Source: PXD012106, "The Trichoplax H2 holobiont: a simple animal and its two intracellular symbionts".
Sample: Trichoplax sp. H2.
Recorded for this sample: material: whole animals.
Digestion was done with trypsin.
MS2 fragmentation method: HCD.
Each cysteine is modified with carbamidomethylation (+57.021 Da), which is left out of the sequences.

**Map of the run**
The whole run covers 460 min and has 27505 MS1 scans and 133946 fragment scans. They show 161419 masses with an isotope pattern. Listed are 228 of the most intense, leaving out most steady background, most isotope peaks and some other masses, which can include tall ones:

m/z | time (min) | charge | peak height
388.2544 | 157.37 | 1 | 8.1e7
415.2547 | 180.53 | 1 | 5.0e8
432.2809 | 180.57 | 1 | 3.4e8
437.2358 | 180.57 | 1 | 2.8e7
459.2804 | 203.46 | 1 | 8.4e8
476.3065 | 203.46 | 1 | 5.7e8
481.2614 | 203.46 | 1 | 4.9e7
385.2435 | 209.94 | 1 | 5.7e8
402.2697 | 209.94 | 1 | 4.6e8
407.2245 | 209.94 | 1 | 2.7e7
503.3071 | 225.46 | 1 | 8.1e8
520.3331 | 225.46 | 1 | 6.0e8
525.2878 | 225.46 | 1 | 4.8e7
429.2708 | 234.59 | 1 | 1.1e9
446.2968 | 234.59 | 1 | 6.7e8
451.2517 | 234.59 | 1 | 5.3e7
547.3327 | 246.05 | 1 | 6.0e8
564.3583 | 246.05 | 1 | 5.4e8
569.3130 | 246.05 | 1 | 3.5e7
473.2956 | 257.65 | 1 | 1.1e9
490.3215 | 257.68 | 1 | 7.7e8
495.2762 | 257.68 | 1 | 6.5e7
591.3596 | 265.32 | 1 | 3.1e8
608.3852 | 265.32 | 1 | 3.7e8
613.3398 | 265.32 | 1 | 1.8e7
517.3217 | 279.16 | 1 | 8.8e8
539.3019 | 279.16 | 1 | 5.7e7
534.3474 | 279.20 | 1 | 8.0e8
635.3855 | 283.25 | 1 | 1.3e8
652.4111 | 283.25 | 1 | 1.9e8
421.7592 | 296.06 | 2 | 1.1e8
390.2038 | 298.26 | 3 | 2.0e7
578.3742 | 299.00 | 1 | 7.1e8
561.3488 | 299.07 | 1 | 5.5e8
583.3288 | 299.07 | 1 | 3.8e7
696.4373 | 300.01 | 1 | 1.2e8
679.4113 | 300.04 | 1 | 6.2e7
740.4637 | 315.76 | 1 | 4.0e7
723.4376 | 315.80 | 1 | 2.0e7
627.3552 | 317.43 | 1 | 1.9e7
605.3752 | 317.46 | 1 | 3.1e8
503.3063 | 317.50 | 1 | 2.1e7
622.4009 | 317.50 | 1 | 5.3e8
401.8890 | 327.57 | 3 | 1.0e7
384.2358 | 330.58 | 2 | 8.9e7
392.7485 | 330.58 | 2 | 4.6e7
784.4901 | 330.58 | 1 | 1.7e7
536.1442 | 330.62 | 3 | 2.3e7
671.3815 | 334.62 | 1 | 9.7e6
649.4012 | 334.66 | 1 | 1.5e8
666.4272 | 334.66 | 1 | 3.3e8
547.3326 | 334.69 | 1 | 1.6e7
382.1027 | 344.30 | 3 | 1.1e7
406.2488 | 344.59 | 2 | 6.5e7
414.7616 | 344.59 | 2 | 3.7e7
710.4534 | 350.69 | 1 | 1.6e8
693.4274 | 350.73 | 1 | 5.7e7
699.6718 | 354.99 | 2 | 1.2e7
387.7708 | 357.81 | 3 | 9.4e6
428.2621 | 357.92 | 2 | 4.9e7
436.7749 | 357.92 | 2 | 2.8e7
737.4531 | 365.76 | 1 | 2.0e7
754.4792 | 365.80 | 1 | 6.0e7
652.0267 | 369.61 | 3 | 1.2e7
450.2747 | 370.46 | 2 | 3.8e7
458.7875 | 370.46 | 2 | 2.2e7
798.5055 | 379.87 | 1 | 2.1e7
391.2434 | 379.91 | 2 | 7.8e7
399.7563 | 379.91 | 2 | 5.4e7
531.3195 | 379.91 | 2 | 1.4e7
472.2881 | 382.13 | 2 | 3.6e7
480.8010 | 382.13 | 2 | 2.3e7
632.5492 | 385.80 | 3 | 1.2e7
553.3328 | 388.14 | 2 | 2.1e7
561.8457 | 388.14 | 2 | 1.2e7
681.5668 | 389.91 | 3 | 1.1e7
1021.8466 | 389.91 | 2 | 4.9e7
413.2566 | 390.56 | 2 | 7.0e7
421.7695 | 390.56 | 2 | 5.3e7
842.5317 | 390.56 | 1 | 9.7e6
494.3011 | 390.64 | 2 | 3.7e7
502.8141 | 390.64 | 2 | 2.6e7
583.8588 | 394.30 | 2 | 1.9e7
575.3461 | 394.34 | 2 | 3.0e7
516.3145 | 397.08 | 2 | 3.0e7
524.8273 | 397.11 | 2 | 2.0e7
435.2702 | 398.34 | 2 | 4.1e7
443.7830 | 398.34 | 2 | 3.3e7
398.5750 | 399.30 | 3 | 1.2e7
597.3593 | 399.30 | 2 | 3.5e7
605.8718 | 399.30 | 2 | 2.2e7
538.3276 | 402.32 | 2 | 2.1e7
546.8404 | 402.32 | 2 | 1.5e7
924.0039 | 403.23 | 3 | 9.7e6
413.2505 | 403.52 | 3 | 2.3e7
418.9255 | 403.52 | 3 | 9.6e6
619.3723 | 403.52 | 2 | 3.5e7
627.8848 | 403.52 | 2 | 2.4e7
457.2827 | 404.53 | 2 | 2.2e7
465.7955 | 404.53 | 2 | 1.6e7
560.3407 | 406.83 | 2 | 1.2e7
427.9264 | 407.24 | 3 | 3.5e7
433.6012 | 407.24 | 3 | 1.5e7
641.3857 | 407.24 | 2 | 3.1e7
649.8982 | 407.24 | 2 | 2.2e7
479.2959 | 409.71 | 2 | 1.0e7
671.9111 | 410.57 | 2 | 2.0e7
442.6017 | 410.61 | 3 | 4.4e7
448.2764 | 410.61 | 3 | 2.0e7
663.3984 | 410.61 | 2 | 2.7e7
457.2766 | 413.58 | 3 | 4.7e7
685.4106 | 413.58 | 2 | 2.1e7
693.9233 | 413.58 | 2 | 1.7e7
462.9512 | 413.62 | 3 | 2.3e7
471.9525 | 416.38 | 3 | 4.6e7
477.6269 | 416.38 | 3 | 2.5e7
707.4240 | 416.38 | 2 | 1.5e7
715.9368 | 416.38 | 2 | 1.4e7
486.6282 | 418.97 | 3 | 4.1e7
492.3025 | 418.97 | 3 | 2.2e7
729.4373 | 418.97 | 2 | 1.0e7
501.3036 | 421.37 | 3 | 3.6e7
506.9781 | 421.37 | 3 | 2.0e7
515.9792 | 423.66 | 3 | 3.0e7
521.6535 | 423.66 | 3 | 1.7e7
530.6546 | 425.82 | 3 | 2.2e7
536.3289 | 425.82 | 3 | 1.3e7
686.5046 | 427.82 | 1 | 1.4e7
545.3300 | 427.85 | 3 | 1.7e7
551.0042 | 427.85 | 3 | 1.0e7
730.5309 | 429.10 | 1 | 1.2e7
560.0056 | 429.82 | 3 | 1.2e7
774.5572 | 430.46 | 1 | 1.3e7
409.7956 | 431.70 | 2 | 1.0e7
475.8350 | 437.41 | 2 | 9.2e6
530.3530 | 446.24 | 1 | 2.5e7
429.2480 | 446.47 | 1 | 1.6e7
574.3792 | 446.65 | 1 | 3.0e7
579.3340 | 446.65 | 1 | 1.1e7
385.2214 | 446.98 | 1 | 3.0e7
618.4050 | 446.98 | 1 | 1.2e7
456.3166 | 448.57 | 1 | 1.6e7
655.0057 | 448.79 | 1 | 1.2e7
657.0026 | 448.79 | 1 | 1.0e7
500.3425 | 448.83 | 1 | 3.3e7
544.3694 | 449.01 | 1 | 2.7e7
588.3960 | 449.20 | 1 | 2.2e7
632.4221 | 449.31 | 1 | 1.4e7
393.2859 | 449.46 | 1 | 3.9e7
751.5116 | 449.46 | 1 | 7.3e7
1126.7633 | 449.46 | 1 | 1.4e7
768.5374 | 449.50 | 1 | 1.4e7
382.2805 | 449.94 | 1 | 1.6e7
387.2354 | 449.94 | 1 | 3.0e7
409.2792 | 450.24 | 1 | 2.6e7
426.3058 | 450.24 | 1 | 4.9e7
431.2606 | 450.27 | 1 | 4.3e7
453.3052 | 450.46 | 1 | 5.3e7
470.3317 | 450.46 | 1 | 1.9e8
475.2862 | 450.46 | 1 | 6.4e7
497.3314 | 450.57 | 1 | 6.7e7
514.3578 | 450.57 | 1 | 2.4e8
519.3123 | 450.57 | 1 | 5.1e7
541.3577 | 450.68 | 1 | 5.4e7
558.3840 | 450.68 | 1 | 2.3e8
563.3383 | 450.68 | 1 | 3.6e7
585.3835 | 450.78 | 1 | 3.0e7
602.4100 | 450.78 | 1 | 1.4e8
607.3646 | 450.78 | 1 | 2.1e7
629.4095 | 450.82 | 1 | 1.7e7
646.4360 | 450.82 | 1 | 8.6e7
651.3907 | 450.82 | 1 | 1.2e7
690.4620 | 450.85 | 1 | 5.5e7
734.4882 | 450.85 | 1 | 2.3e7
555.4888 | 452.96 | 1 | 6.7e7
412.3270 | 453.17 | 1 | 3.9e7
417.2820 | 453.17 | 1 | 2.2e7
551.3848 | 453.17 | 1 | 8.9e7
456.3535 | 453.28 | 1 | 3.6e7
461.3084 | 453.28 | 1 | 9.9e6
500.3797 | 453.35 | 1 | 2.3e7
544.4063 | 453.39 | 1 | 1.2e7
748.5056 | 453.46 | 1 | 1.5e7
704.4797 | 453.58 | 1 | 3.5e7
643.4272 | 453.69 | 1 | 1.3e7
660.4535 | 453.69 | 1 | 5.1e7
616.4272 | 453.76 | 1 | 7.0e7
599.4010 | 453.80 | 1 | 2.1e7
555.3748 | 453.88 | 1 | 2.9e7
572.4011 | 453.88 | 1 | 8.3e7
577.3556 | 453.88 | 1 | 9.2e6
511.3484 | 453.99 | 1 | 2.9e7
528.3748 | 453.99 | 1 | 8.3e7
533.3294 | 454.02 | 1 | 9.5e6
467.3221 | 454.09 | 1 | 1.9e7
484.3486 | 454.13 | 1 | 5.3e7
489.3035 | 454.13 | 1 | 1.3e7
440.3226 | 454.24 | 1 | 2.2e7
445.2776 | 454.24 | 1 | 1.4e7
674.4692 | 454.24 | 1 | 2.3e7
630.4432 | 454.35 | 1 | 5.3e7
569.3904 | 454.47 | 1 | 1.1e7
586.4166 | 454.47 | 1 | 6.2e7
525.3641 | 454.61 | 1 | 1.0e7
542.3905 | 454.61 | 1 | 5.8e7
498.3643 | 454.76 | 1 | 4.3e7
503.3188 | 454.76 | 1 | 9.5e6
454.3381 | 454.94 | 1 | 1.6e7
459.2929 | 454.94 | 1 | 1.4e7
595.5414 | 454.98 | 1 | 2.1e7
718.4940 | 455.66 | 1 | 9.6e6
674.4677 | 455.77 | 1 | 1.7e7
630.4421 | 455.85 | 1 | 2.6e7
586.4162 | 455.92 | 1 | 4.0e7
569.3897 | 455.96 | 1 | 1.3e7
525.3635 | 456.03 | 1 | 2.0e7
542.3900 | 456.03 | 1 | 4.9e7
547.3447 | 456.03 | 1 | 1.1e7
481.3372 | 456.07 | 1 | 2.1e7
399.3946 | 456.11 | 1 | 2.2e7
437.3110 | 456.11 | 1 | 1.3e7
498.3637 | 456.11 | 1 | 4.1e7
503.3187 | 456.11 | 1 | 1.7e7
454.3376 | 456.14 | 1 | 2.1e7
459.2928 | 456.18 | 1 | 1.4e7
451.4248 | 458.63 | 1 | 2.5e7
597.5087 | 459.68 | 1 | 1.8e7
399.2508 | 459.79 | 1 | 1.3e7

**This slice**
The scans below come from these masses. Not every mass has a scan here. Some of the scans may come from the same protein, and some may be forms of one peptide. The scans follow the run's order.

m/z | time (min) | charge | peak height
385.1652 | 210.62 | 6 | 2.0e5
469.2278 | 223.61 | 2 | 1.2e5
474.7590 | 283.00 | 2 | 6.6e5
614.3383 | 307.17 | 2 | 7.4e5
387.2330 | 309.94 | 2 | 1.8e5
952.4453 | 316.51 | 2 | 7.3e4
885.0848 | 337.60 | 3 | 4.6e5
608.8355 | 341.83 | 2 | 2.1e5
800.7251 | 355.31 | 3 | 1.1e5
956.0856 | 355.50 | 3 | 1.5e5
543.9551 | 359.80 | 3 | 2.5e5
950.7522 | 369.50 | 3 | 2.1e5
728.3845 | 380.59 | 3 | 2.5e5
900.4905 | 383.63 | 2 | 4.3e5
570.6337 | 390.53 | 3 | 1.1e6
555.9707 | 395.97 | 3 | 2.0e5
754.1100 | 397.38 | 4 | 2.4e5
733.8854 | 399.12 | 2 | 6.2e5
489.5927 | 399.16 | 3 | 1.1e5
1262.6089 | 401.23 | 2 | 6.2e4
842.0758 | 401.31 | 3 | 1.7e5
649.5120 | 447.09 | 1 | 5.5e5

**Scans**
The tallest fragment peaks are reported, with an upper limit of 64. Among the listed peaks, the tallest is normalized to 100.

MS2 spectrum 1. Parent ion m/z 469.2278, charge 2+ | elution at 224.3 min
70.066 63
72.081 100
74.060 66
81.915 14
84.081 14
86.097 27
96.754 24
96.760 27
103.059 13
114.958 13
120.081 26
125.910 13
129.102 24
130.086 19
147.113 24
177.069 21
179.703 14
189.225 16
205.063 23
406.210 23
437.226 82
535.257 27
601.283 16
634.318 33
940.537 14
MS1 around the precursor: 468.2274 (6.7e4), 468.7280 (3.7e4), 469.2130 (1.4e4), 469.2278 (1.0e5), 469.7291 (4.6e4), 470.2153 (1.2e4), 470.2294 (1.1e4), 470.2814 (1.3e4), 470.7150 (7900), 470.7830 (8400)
Best match: M[Oxidation]GVVECVK
Estimated confidence: 0.99
Alternative assignments: nothing close
Protein: Peptidase M24 domain-containing protein (TRIADDRAFT_64279, B3S8A7, Trichoplax adhaerens)
Ion assignments: 72.081 (V immonium), 437.226 (prec-CH4SO 2+), 634.318 (y5), 535.257 (y4), 147.113 (y1), 129.102 (y1-H2O), 205.063 (b2), 406.210 (y3), 177.069 (a2), 130.086 (y1-NH3), 84.081 (K-NH3 immonium)

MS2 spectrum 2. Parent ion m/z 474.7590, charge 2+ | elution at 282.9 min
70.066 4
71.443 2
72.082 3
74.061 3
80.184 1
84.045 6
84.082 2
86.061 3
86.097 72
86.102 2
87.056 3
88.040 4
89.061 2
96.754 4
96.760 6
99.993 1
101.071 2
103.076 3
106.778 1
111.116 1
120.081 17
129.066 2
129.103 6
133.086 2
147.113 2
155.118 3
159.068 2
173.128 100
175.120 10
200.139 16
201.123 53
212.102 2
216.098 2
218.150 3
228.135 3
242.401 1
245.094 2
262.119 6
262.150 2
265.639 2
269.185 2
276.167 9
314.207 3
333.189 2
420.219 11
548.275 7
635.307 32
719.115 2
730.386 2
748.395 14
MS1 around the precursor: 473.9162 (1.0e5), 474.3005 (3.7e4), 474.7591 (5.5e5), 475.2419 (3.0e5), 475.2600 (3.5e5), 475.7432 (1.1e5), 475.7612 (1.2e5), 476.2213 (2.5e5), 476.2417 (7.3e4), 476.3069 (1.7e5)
Best match: SLLSQSASR
Estimated confidence: 0.99
Alternative assignments: nothing close
Protein: Peptidase M24 domain-containing protein (TRIADDRAFT_64279, B3S8A7, Trichoplax adhaerens)
Ion assignments: 173.128 (a2), 86.097 (L/I immonium), 201.123 (b2), 635.307 (y6), 748.395 (y7), 420.219 (y4), 175.120 (y1), 548.275 (y5), 84.045 (Q-NH3 immonium), 314.207 (b3), 101.071 (Q immonium), 262.150 (y2), 333.189 (y3), 265.639 (y5-H2O 2+), 730.386 (y7-H2O), 216.098 (int SQ)

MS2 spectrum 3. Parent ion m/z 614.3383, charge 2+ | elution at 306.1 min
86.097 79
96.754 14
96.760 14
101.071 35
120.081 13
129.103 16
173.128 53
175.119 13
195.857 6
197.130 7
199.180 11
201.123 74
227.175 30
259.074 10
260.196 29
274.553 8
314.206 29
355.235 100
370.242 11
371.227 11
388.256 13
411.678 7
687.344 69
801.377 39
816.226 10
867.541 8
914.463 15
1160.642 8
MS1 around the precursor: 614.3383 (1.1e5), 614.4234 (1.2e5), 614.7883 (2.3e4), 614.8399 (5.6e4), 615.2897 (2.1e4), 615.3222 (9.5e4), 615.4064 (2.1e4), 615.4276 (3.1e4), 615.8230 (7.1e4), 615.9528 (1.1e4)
Best match: SIILNPSEAQR
Estimated confidence: 0.99
Alternative assignments: nothing close
Protein: Peptidase M24 domain-containing protein (TRIADDRAFT_64279, B3S8A7, Trichoplax adhaerens)
Ion assignments: 86.097 (L/I immonium), 201.123 (b2), 687.344 (y6), 173.128 (a2), 801.377 (y7), 101.071 (Q immonium), 227.175 (int II), 314.206 (b3), 914.463 (y8), 175.119 (y1), 199.180 (int II-CO)

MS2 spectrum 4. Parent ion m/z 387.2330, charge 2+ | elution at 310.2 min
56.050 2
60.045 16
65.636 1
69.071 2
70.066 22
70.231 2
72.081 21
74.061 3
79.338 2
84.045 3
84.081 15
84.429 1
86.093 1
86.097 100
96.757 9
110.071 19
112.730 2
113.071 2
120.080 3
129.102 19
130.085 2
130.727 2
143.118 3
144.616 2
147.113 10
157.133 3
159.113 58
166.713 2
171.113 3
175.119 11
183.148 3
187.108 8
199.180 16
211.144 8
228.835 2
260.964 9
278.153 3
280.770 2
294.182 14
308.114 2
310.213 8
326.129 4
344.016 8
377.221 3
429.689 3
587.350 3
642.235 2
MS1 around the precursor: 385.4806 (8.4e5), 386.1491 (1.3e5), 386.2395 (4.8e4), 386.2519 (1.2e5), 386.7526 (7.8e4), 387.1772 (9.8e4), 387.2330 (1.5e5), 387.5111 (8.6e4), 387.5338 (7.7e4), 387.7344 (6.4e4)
Best match: SVPLVMK
Estimated confidence: 0.80
Alternative assignments: nothing close
Protein: JmjC domain-containing protein (TRIADDRAFT_63974, B3RX21, Trichoplax adhaerens), if the peptide is right
Ion assignments: 86.097 (L/I immonium), 159.113 (a2), 70.066 (P immonium), 72.081 (V immonium), 129.102 (y1-H2O), 60.045 (a1), 84.081 (K-NH3 immonium), 294.182 (y5 2+), 147.113 (y1), 211.144 (int PL), 187.108 (b2), 310.213 (int VPL), 183.148 (int PL-CO), 278.153 (y2), 377.221 (y3), 130.085 (y1-NH3)

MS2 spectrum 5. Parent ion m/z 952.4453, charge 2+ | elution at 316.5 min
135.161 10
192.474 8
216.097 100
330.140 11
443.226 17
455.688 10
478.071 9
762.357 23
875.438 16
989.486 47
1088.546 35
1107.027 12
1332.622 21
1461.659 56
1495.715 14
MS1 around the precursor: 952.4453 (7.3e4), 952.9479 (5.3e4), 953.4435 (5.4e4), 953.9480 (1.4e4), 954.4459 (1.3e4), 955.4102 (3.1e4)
Best match: NTNIEDEVNLCQEVAR
Estimated confidence: 0.99
Alternative assignments: nothing close
Protein: valine--tRNA ligase (TRIADDRAFT_21001, B3RP34, Trichoplax adhaerens)
Ion assignments: 216.097 (b2), 1461.659 (y12), 989.486 (y8), 1088.546 (y9), 762.357 (y6), 1332.622 (y11), 443.226 (b4), 875.438 (y7), 330.140 (b3)

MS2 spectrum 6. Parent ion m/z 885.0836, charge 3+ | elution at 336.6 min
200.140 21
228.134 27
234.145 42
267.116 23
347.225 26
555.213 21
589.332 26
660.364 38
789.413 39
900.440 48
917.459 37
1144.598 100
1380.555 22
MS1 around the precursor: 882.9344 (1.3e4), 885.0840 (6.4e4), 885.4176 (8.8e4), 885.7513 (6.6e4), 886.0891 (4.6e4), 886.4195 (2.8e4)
Best match: M[Oxidation]FKEVDTNNDGEINIQEANQISK
Estimated confidence: 0.90
Alternative assignments: nothing close
Protein: JmjC domain-containing protein (TRIADDRAFT_63974, B3RX21, Trichoplax adhaerens)
Ion assignments: 1144.598 (y10), 900.440 (y8-NH3), 234.145 (y2), 789.413 (y7), 660.364 (y6), 917.459 (y8), 228.134 (int IN), 347.225 (y3), 589.332 (y5), 267.116 (a2), 200.140 (int IN-CO)

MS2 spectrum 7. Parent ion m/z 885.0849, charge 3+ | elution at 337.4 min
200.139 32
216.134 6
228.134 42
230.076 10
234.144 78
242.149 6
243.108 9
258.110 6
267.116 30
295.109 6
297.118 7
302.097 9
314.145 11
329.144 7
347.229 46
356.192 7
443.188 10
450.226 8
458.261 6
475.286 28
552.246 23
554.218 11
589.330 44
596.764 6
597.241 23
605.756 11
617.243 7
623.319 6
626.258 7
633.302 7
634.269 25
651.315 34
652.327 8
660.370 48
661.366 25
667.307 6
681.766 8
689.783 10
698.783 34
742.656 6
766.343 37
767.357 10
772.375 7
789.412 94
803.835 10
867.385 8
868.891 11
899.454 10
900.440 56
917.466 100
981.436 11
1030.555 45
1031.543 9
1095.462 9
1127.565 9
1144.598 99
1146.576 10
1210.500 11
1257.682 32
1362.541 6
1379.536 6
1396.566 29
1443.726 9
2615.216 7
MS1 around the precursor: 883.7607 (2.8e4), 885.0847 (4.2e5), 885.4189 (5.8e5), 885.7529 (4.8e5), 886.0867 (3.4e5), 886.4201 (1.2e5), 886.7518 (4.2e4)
The same precursor as scan 6. Shared peaks include scan 6's y2, y3, y5, y6, y7, y8 and y10.
Best match: M[Oxidation]FKEVDTNNDGEINIQEANQISK
Estimated confidence: 0.99
Alternative assignments: nothing close
Protein: JmjC domain-containing protein (TRIADDRAFT_63974, B3RX21, Trichoplax adhaerens)
Ion assignments: 917.466 (y8), 1144.598 (y10), 789.412 (y7), 234.144 (y2), 900.440 (y8-NH3), 660.370 (y6), 347.229 (y3), 1030.555 (y9), 589.330 (y5), 228.134 (int IN), 766.343 (b6), 698.783 (b12 2+), 651.315 (b5), 1257.682 (y11), 200.139 (int IN-CO), 267.116 (a2), 1396.566 (b12), 475.286 (y4), 634.269 (b11 2+), 597.241 (b10-NH3 2+), 552.246 (b4), 1210.500 (b10), 605.756 (b10 2+), 868.891 (b15 2+), 314.145 (int ANQ), 981.436 (b8), 443.188 (int QEAN), 899.454 (y8-H2O), 230.076 (int ND), 803.835 (b14-NH3 2+), 689.783 (b12-H2O 2+), 1095.462 (b9), 302.097 (int DGE), 1443.726 (y13), 1127.565 (y10-NH3), 243.108 (int NQ), 450.226 (y8-H2O 2+), 867.385 (b7), 772.375 (y7-NH3), 356.192 (int NIQ), 633.302 (b5-H2O), 329.144 (int QEA), 216.134 (y2-H2O), 242.149 (int IQ), 623.319 (a5), 1379.536 (b12-NH3), 258.110 (int QE), 295.109 (b2), 458.261 (y4-NH3)

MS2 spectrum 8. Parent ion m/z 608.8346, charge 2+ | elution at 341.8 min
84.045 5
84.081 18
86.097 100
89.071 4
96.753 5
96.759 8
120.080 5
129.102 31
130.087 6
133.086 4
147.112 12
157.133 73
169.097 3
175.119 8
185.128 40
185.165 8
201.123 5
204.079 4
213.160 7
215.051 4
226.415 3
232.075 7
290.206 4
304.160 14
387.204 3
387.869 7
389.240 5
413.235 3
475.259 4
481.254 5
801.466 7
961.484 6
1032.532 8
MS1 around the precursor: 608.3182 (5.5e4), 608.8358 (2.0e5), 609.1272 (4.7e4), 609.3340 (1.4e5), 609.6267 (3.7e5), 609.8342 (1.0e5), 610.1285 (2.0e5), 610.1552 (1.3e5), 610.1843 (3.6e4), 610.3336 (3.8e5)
Best match: AIACADLLIEK
Estimated confidence: 0.99
Alternative assignments: nothing close
Protein: 26S proteasome regulatory subunit RPN3 (TRIADDRAFT_53909, B3RMD4, Trichoplax adhaerens)
Ion assignments: 86.097 (L/I immonium), 157.133 (a2), 185.128 (b2), 129.102 (y1-H2O), 84.081 (K-NH3 immonium), 147.112 (y1), 1032.532 (y9), 801.466 (y7), 232.075 (int AC), 961.484 (y8), 130.087 (y1-NH3), 481.254 (y8 2+), 389.240 (y3), 84.045 (E-H2O immonium), 204.079 (int AC-CO), 413.235 (int ADLL)

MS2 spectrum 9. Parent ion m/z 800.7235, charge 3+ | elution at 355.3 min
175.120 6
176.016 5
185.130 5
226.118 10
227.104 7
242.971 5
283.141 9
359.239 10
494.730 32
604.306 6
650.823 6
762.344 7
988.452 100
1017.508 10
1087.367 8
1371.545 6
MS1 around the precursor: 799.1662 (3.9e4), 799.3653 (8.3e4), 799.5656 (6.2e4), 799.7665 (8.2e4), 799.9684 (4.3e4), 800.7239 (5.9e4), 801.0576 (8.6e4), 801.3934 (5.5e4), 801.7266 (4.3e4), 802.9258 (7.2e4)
Best match: AIQGQKEDFPQGIPECGADALR
Estimated confidence: 0.90
Alternative assignments: nothing close
Protein: valine--tRNA ligase (TRIADDRAFT_21001, B3RP34, Trichoplax adhaerens)
Ion assignments: 988.452 (y9), 494.730 (y9 2+), 226.118 (int PQ), 1017.508 (b9), 359.239 (y3), 283.141 (int PQG), 762.344 (y7), 227.104 (int PE), 175.120 (y1), 185.130 (b2)

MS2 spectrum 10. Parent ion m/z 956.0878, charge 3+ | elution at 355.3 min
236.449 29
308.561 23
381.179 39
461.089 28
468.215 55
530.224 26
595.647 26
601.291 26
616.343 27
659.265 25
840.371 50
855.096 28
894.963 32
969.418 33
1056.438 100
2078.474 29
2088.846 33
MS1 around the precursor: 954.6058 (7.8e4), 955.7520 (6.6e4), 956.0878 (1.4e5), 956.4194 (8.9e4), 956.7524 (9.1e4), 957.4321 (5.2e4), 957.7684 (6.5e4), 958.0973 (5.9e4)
Best match: GLDNFVFETEANENTQSESGDISSM[Oxidation]K at M+1
Estimated confidence: 0.60
Alternative assignments: nothing close
Protein: JmjC domain-containing protein (TRIADDRAFT_63974, B3RX21, Trichoplax adhaerens), if the peptide is right
Ion assignments: 1056.438 (y10), 468.215 (y4), 840.371 (y8), 381.179 (y3), 969.418 (y9), 530.224 (b5-NH3)

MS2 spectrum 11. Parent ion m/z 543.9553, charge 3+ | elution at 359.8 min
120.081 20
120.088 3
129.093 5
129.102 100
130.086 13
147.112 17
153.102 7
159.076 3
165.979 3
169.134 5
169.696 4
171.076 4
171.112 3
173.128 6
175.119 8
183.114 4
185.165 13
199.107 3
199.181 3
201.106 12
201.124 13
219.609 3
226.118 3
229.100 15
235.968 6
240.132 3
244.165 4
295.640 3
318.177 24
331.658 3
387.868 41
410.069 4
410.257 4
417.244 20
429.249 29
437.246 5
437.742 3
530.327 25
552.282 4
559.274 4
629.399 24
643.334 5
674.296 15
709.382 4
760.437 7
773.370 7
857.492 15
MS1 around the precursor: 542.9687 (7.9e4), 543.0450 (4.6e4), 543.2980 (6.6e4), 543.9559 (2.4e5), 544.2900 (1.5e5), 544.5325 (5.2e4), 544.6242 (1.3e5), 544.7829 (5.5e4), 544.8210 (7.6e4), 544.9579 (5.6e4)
Best match: VKDTDDVPMVLVGNK
Estimated confidence: 0.99
Alternative assignments: nothing close
Protein: small monomeric GTPase (TRIADDRAFT_55369, B3RUQ0, Trichoplax adhaerens)
Ion assignments: 129.102 (y1-H2O), 429.249 (y8 2+), 530.327 (y5), 318.177 (y3), 629.399 (y6), 417.244 (y4), 147.112 (y1), 857.492 (y8), 674.296 (b6), 130.086 (y1-NH3), 773.370 (b7), 760.437 (y7), 559.274 (b5)

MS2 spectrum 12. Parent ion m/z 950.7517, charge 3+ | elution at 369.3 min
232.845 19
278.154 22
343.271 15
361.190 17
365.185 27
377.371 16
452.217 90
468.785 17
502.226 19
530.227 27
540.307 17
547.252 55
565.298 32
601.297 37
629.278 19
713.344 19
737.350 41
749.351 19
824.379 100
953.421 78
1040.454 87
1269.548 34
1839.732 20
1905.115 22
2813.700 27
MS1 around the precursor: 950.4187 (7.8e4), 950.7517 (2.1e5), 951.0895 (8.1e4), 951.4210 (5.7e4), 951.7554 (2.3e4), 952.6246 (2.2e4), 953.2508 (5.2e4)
Best match: GLDNFVFETEANENTQSESGDISSMK at M+1
Estimated confidence: 0.85
Alternative assignments: nothing close
Protein: JmjC domain-containing protein (TRIADDRAFT_63974, B3RX21, Trichoplax adhaerens)
Ion assignments: 824.379 (y8), 452.217 (y4), 1040.454 (y10), 953.421 (y9), 547.252 (b5), 737.350 (y7), 1269.548 (y12), 565.298 (y5), 365.185 (y3), 530.227 (b5-NH3), 278.154 (y2)

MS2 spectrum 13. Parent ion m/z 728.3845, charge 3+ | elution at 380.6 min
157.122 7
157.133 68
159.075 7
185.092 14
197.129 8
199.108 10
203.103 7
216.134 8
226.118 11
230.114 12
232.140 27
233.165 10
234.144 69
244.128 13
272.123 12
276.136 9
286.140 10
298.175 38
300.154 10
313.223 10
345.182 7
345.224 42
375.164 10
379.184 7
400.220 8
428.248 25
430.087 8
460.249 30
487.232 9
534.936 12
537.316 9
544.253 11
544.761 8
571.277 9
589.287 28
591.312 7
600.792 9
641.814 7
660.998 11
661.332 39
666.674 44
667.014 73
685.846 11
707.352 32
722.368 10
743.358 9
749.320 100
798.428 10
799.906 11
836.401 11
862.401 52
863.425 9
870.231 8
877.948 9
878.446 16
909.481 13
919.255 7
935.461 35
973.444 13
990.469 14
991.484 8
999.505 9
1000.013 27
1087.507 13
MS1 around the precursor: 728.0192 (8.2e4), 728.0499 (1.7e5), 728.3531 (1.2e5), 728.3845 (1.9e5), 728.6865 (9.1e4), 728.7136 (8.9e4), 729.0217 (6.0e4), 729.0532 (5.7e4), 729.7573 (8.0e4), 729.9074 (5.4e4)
Best match: AIKDGVIDAVINHESGTVESK at M+1
Estimated confidence: 0.99
Alternative assignments: nothing close
Protein: 26S proteasome regulatory subunit RPN3 (TRIADDRAFT_53909, B3RMD4, Trichoplax adhaerens)
Ion assignments: 667.014 (y19 3+ isotope), 234.144 (y2), 157.133 (a2), 666.674 (y19 3+), 935.461 (y18 2+), 707.352 (y7), 1000.013 (y19 2+ isotope), 428.248 (b4), 878.446 (y17 2+ isotope), 973.444 (y9), 1087.507 (y10), 272.123 (int DGV), 836.401 (y8), 799.906 (y15 2+), 544.253 (y10 2+), 685.846 (y13 2+), 722.368 (prec-NH3 3+), 313.223 (b3), 286.140 (int DAV), 300.154 (int IDA), 877.948 (y17 2+), 999.505 (y19 2+), 600.792 (y11 2+), 743.358 (y14 2+), 487.232 (y9 2+), 400.220 (int KDGV), 216.134 (y2-H2O), 345.182 (y3-H2O), 641.814 (y12-NH3 2+)

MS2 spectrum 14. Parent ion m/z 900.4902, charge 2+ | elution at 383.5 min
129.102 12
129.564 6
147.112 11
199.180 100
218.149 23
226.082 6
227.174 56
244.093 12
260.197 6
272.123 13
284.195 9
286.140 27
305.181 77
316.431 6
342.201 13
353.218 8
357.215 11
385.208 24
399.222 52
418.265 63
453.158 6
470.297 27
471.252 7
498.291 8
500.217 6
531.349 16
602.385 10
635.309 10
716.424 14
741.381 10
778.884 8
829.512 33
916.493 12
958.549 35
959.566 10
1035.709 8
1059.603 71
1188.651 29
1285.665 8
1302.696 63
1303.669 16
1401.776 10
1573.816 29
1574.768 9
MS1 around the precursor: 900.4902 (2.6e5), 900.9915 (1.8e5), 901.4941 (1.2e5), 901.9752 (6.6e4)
Best match: LLGDVNETELNAIISAK
Estimated confidence: 0.99
Alternative assignments: nothing close
Protein: Eukaryotic translation initiation factor 3 subunit K (TRIADDRAFT_61914, B3SCB7, Trichoplax adhaerens)
Ion assignments: 199.180 (a2), 305.181 (y3), 1059.603 (y10), 1302.696 (y12), 418.265 (y4), 227.174 (b2), 399.222 (b4), 958.549 (y9), 829.512 (y8), 1188.651 (y11), 1573.816 (y15), 286.140 (int LGD), 470.297 (a5), 385.208 (int LGDV), 218.149 (y2), 531.349 (y5), 716.424 (y7), 272.123 (int GDV), 129.102 (y1-H2O), 244.093 (int NE), 147.112 (y1), 741.381 (b7), 602.385 (y6), 1401.776 (y13), 284.195 (b3), 1285.665 (y12-NH3), 498.291 (b5), 778.884 (y15-NH3 2+), 226.082 (int NE-H2O)

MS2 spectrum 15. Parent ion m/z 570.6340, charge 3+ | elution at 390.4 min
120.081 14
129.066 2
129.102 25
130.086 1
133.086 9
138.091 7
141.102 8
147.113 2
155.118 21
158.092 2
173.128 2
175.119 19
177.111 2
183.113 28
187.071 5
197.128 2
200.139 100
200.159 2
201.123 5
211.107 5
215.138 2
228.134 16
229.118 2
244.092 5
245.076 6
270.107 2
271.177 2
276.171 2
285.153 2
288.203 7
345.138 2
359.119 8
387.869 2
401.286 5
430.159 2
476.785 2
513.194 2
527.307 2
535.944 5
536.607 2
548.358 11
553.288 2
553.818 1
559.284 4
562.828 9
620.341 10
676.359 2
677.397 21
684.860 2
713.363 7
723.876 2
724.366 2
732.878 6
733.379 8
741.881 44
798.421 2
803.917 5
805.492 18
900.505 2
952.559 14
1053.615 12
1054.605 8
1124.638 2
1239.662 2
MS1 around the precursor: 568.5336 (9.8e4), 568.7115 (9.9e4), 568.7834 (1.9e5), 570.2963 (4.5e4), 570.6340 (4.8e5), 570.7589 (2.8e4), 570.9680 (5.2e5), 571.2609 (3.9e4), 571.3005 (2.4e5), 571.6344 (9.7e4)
Best match: NLGGEDATFKEFLLR
Estimated confidence: 0.99
Alternative assignments: nothing close
Protein: JmjC domain-containing protein (TRIADDRAFT_63974, B3RX21, Trichoplax adhaerens)
Ion assignments: 200.139 (a2), 741.881 (y13 2+), 677.397 (y5), 175.119 (y1), 805.492 (y6), 228.134 (b2), 952.559 (y7), 120.081 (F immonium), 1053.615 (y8), 548.358 (y4), 620.341 (y10 2+), 562.828 (y9 2+), 733.379 (y13-NH3 2+), 359.119 (int GGED), 713.363 (y12 2+), 288.203 (y2), 732.878 (y13-H2O 2+), 245.076 (int ED), 401.286 (y3), 211.107 (b2-NH3), 244.092 (int GGE), 187.071 (int GE), 527.307 (y8 2+), 676.359 (y11-NH3 2+), 271.177 (y2-NH3), 476.785 (y7 2+), 684.860 (y11 2+), 1124.638 (y9), 285.153 (b3), 158.092 (y1-NH3), 798.421 (y14 2+), 1239.662 (y10), 276.171 (int FK), 553.818 (y9-H2O 2+)

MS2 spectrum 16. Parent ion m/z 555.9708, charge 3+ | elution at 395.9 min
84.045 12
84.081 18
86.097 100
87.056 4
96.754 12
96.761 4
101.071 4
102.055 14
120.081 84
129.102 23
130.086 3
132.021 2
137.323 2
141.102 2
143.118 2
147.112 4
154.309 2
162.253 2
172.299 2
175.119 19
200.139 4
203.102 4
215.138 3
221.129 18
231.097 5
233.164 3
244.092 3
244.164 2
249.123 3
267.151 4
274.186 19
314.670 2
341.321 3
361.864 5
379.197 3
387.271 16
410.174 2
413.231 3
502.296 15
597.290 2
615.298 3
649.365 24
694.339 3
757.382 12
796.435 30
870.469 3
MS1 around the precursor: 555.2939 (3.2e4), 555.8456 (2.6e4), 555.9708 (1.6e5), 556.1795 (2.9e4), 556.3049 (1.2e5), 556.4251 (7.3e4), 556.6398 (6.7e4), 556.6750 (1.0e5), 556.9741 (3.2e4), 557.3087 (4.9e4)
Best match: AKTNVNEIFFDLVR
Estimated confidence: 0.99
Alternative assignments: nothing close
Protein: small monomeric GTPase (TRIADDRAFT_55369, B3RUQ0, Trichoplax adhaerens)
Ion assignments: 86.097 (L/I immonium), 120.081 (F immonium), 796.435 (y6), 649.365 (y5), 175.119 (y1), 274.186 (y2), 84.081 (K-NH3 immonium), 387.271 (y3), 502.296 (y4), 102.055 (E immonium), 84.045 (E-H2O immonium), 757.382 (b7), 87.056 (N immonium), 200.139 (b2), 244.092 (int NE), 870.469 (b8), 379.197 (b7 2+), 314.670 (b6 2+)

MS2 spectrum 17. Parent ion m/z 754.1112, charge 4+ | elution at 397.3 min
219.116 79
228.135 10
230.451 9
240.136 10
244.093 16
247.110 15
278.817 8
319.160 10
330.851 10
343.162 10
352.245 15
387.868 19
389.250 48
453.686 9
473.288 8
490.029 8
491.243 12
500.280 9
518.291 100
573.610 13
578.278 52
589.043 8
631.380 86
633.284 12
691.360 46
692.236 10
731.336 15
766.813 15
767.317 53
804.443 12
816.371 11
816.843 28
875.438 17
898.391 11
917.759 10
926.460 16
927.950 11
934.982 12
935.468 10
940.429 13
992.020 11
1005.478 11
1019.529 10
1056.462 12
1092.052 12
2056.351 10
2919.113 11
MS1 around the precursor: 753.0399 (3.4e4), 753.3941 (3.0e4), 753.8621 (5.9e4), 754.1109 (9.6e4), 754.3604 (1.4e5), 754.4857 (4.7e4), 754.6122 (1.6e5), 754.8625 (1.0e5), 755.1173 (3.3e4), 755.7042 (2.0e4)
Best match: KEHETCEFEVNEVYTVDVLISTADGK at M+1
Estimated confidence: 0.55
Alternative assignments: KEHETCEFEVN[Deamidated]EVYTVDVLISTADGK - 0.05
Deamidation and a 13C precursor both add about 1 Da.
Protein: Peptidase M24 domain-containing protein (TRIADDRAFT_64279, B3S8A7, Trichoplax adhaerens), if the peptide is right
Ion assignments under the best match: 767.317 (b6-H2O), 578.278 (y6), 691.360 (y7), 244.093 (int ADG), 766.813 (b12 2+), 804.443 (y8), 491.243 (y5), 343.162 (int EVN), 240.136 (b2-H2O), 319.160 (y3)

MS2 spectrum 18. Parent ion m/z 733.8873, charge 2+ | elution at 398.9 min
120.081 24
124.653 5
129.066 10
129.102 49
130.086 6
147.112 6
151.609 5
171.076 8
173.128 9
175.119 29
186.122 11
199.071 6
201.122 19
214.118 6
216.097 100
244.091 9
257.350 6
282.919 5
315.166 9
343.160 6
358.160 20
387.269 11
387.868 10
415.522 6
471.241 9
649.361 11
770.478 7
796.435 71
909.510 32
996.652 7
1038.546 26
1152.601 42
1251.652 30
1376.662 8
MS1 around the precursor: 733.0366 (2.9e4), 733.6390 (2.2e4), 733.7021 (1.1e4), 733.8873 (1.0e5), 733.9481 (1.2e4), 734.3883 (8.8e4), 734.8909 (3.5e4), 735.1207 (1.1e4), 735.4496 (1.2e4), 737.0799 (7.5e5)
Compared with scan 16, the neutral mass is about 199.13 Da lighter. The peaks in common include that scan's y1, y3, y5 and y6.
Best match: TNVNEIFFDLVR
Estimated confidence: 0.99
Alternative assignments: nothing close
Protein: small monomeric GTPase (TRIADDRAFT_55369, B3RUQ0, Trichoplax adhaerens)
Ion assignments: 216.097 (b2), 796.435 (y6), 1152.601 (y9), 909.510 (y7), 1251.652 (y10), 175.119 (y1), 1038.546 (y8), 120.081 (F immonium), 649.361 (y5), 387.269 (y3), 186.122 (int NV-CO), 315.166 (b3), 244.091 (int NE), 343.160 (int VNE), 214.118 (int NV), 199.071 (b2-NH3)

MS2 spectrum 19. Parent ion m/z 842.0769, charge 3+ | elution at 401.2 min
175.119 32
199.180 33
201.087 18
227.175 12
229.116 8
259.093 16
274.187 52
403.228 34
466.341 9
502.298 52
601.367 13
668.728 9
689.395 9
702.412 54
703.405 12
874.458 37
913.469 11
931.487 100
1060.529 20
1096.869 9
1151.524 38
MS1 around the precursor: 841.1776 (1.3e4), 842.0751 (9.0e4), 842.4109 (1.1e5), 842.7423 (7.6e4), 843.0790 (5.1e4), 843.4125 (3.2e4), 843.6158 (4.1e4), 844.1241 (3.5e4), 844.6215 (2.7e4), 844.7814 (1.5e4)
Best match: LLSFLDESMDIAEEGGDTVVEVR
Estimated confidence: 0.99
Alternative assignments: nothing close
Protein: 26S proteasome regulatory subunit RPN3 (TRIADDRAFT_53909, B3RMD4, Trichoplax adhaerens)
Ion assignments: 931.487 (y9), 702.412 (y6), 274.187 (y2), 502.298 (y4), 1151.524 (b10), 874.458 (y8), 403.228 (y3), 199.180 (a2), 175.119 (y1), 1060.529 (y10), 201.087 (int AE), 259.093 (int EE), 601.367 (y5), 227.175 (b2), 913.469 (y9-H2O), 689.395 (b6), 229.116 (int LD)

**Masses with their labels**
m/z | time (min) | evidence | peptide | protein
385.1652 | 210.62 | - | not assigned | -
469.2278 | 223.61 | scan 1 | M[Oxidation]GVVECVK | Peptidase M24 domain-containing protein (B3S8A7)
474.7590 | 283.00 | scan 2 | SLLSQSASR | Peptidase M24 domain-containing protein (B3S8A7)
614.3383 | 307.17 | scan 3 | SIILNPSEAQR | Peptidase M24 domain-containing protein (B3S8A7)
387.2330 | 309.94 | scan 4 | SVPLVMK (uncertain) | JmjC domain-containing protein (B3RX21), if the peptide is right
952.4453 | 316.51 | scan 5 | NTNIEDEVNLCQEVAR | valine--tRNA ligase (B3RP34)
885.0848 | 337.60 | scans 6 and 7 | M[Oxidation]FKEVDTNNDGEINIQEANQISK | JmjC domain-containing protein (B3RX21)
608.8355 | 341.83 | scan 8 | AIACADLLIEK | 26S proteasome regulatory subunit RPN3 (B3RMD4)
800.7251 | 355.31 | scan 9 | AIQGQKEDFPQGIPECGADALR | valine--tRNA ligase (B3RP34)
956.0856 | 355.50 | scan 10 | GLDNFVFETEANENTQSESGDISSM[Oxidation]K at M+1 (uncertain) | JmjC domain-containing protein (B3RX21), if the peptide is right
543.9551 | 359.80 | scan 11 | VKDTDDVPMVLVGNK | small monomeric GTPase (B3RUQ0)
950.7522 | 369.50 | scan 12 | GLDNFVFETEANENTQSESGDISSMK at M+1 | JmjC domain-containing protein (B3RX21)
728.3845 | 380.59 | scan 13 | AIKDGVIDAVINHESGTVESK at M+1 | 26S proteasome regulatory subunit RPN3 (B3RMD4)
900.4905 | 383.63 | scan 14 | LLGDVNETELNAIISAK | Eukaryotic translation initiation factor 3 subunit K (B3SCB7)
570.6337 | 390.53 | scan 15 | NLGGEDATFKEFLLR | JmjC domain-containing protein (B3RX21)
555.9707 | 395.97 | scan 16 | AKTNVNEIFFDLVR | small monomeric GTPase (B3RUQ0)
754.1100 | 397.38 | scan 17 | KEHETCEFEVNEVYTVDVLISTADGK at M+1 (uncertain) | Peptidase M24 domain-containing protein (B3S8A7), if the peptide is right
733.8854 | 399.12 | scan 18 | TNVNEIFFDLVR | small monomeric GTPase (B3RUQ0)
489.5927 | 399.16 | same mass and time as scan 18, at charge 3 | TNVNEIFFDLVR | small monomeric GTPase (B3RUQ0)
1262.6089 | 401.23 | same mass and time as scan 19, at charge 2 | LLSFLDESMDIAEEGGDTVVEVR | 26S proteasome regulatory subunit RPN3 (B3RMD4)
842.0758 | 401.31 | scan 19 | LLSFLDESMDIAEEGGDTVVEVR | 26S proteasome regulatory subunit RPN3 (B3RMD4)
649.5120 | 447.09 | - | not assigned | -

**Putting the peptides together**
- Scans 1, 2 and 3: 3 peptides of Peptidase M24 domain-containing protein (TRIADDRAFT_64279, B3S8A7, Trichoplax adhaerens). These scans cover residues 204-214, 294-301 and 359-367 of its 385 residues. Scan 17 may belong here too.
- Scans 5 and 9: 2 peptides of valine--tRNA ligase (TRIADDRAFT_21001, B3RP34, Trichoplax adhaerens). These scans cover residues 701-722 and 896-911 of its 1055 residues.
- Scans 6, 7, 12 and 15: 3 peptides of JmjC domain-containing protein (TRIADDRAFT_63974, B3RX21, Trichoplax adhaerens). These scans cover residues 102-116, 278-303 and 347-369 of its 416 residues. Scans 4 and 10 may belong here too.
- Scans 8, 13 and 19: 3 peptides of 26S proteasome regulatory subunit RPN3 (TRIADDRAFT_53909, B3RMD4, Trichoplax adhaerens). These scans cover residues 97-119, 149-159 and 390-410 of its 481 residues.
- Scans 11, 16 and 18: 3 peptides of small monomeric GTPase (TRIADDRAFT_55369, B3RUQ0, Trichoplax adhaerens). These scans cover residues 103-117 and 150-163 of its 186 residues.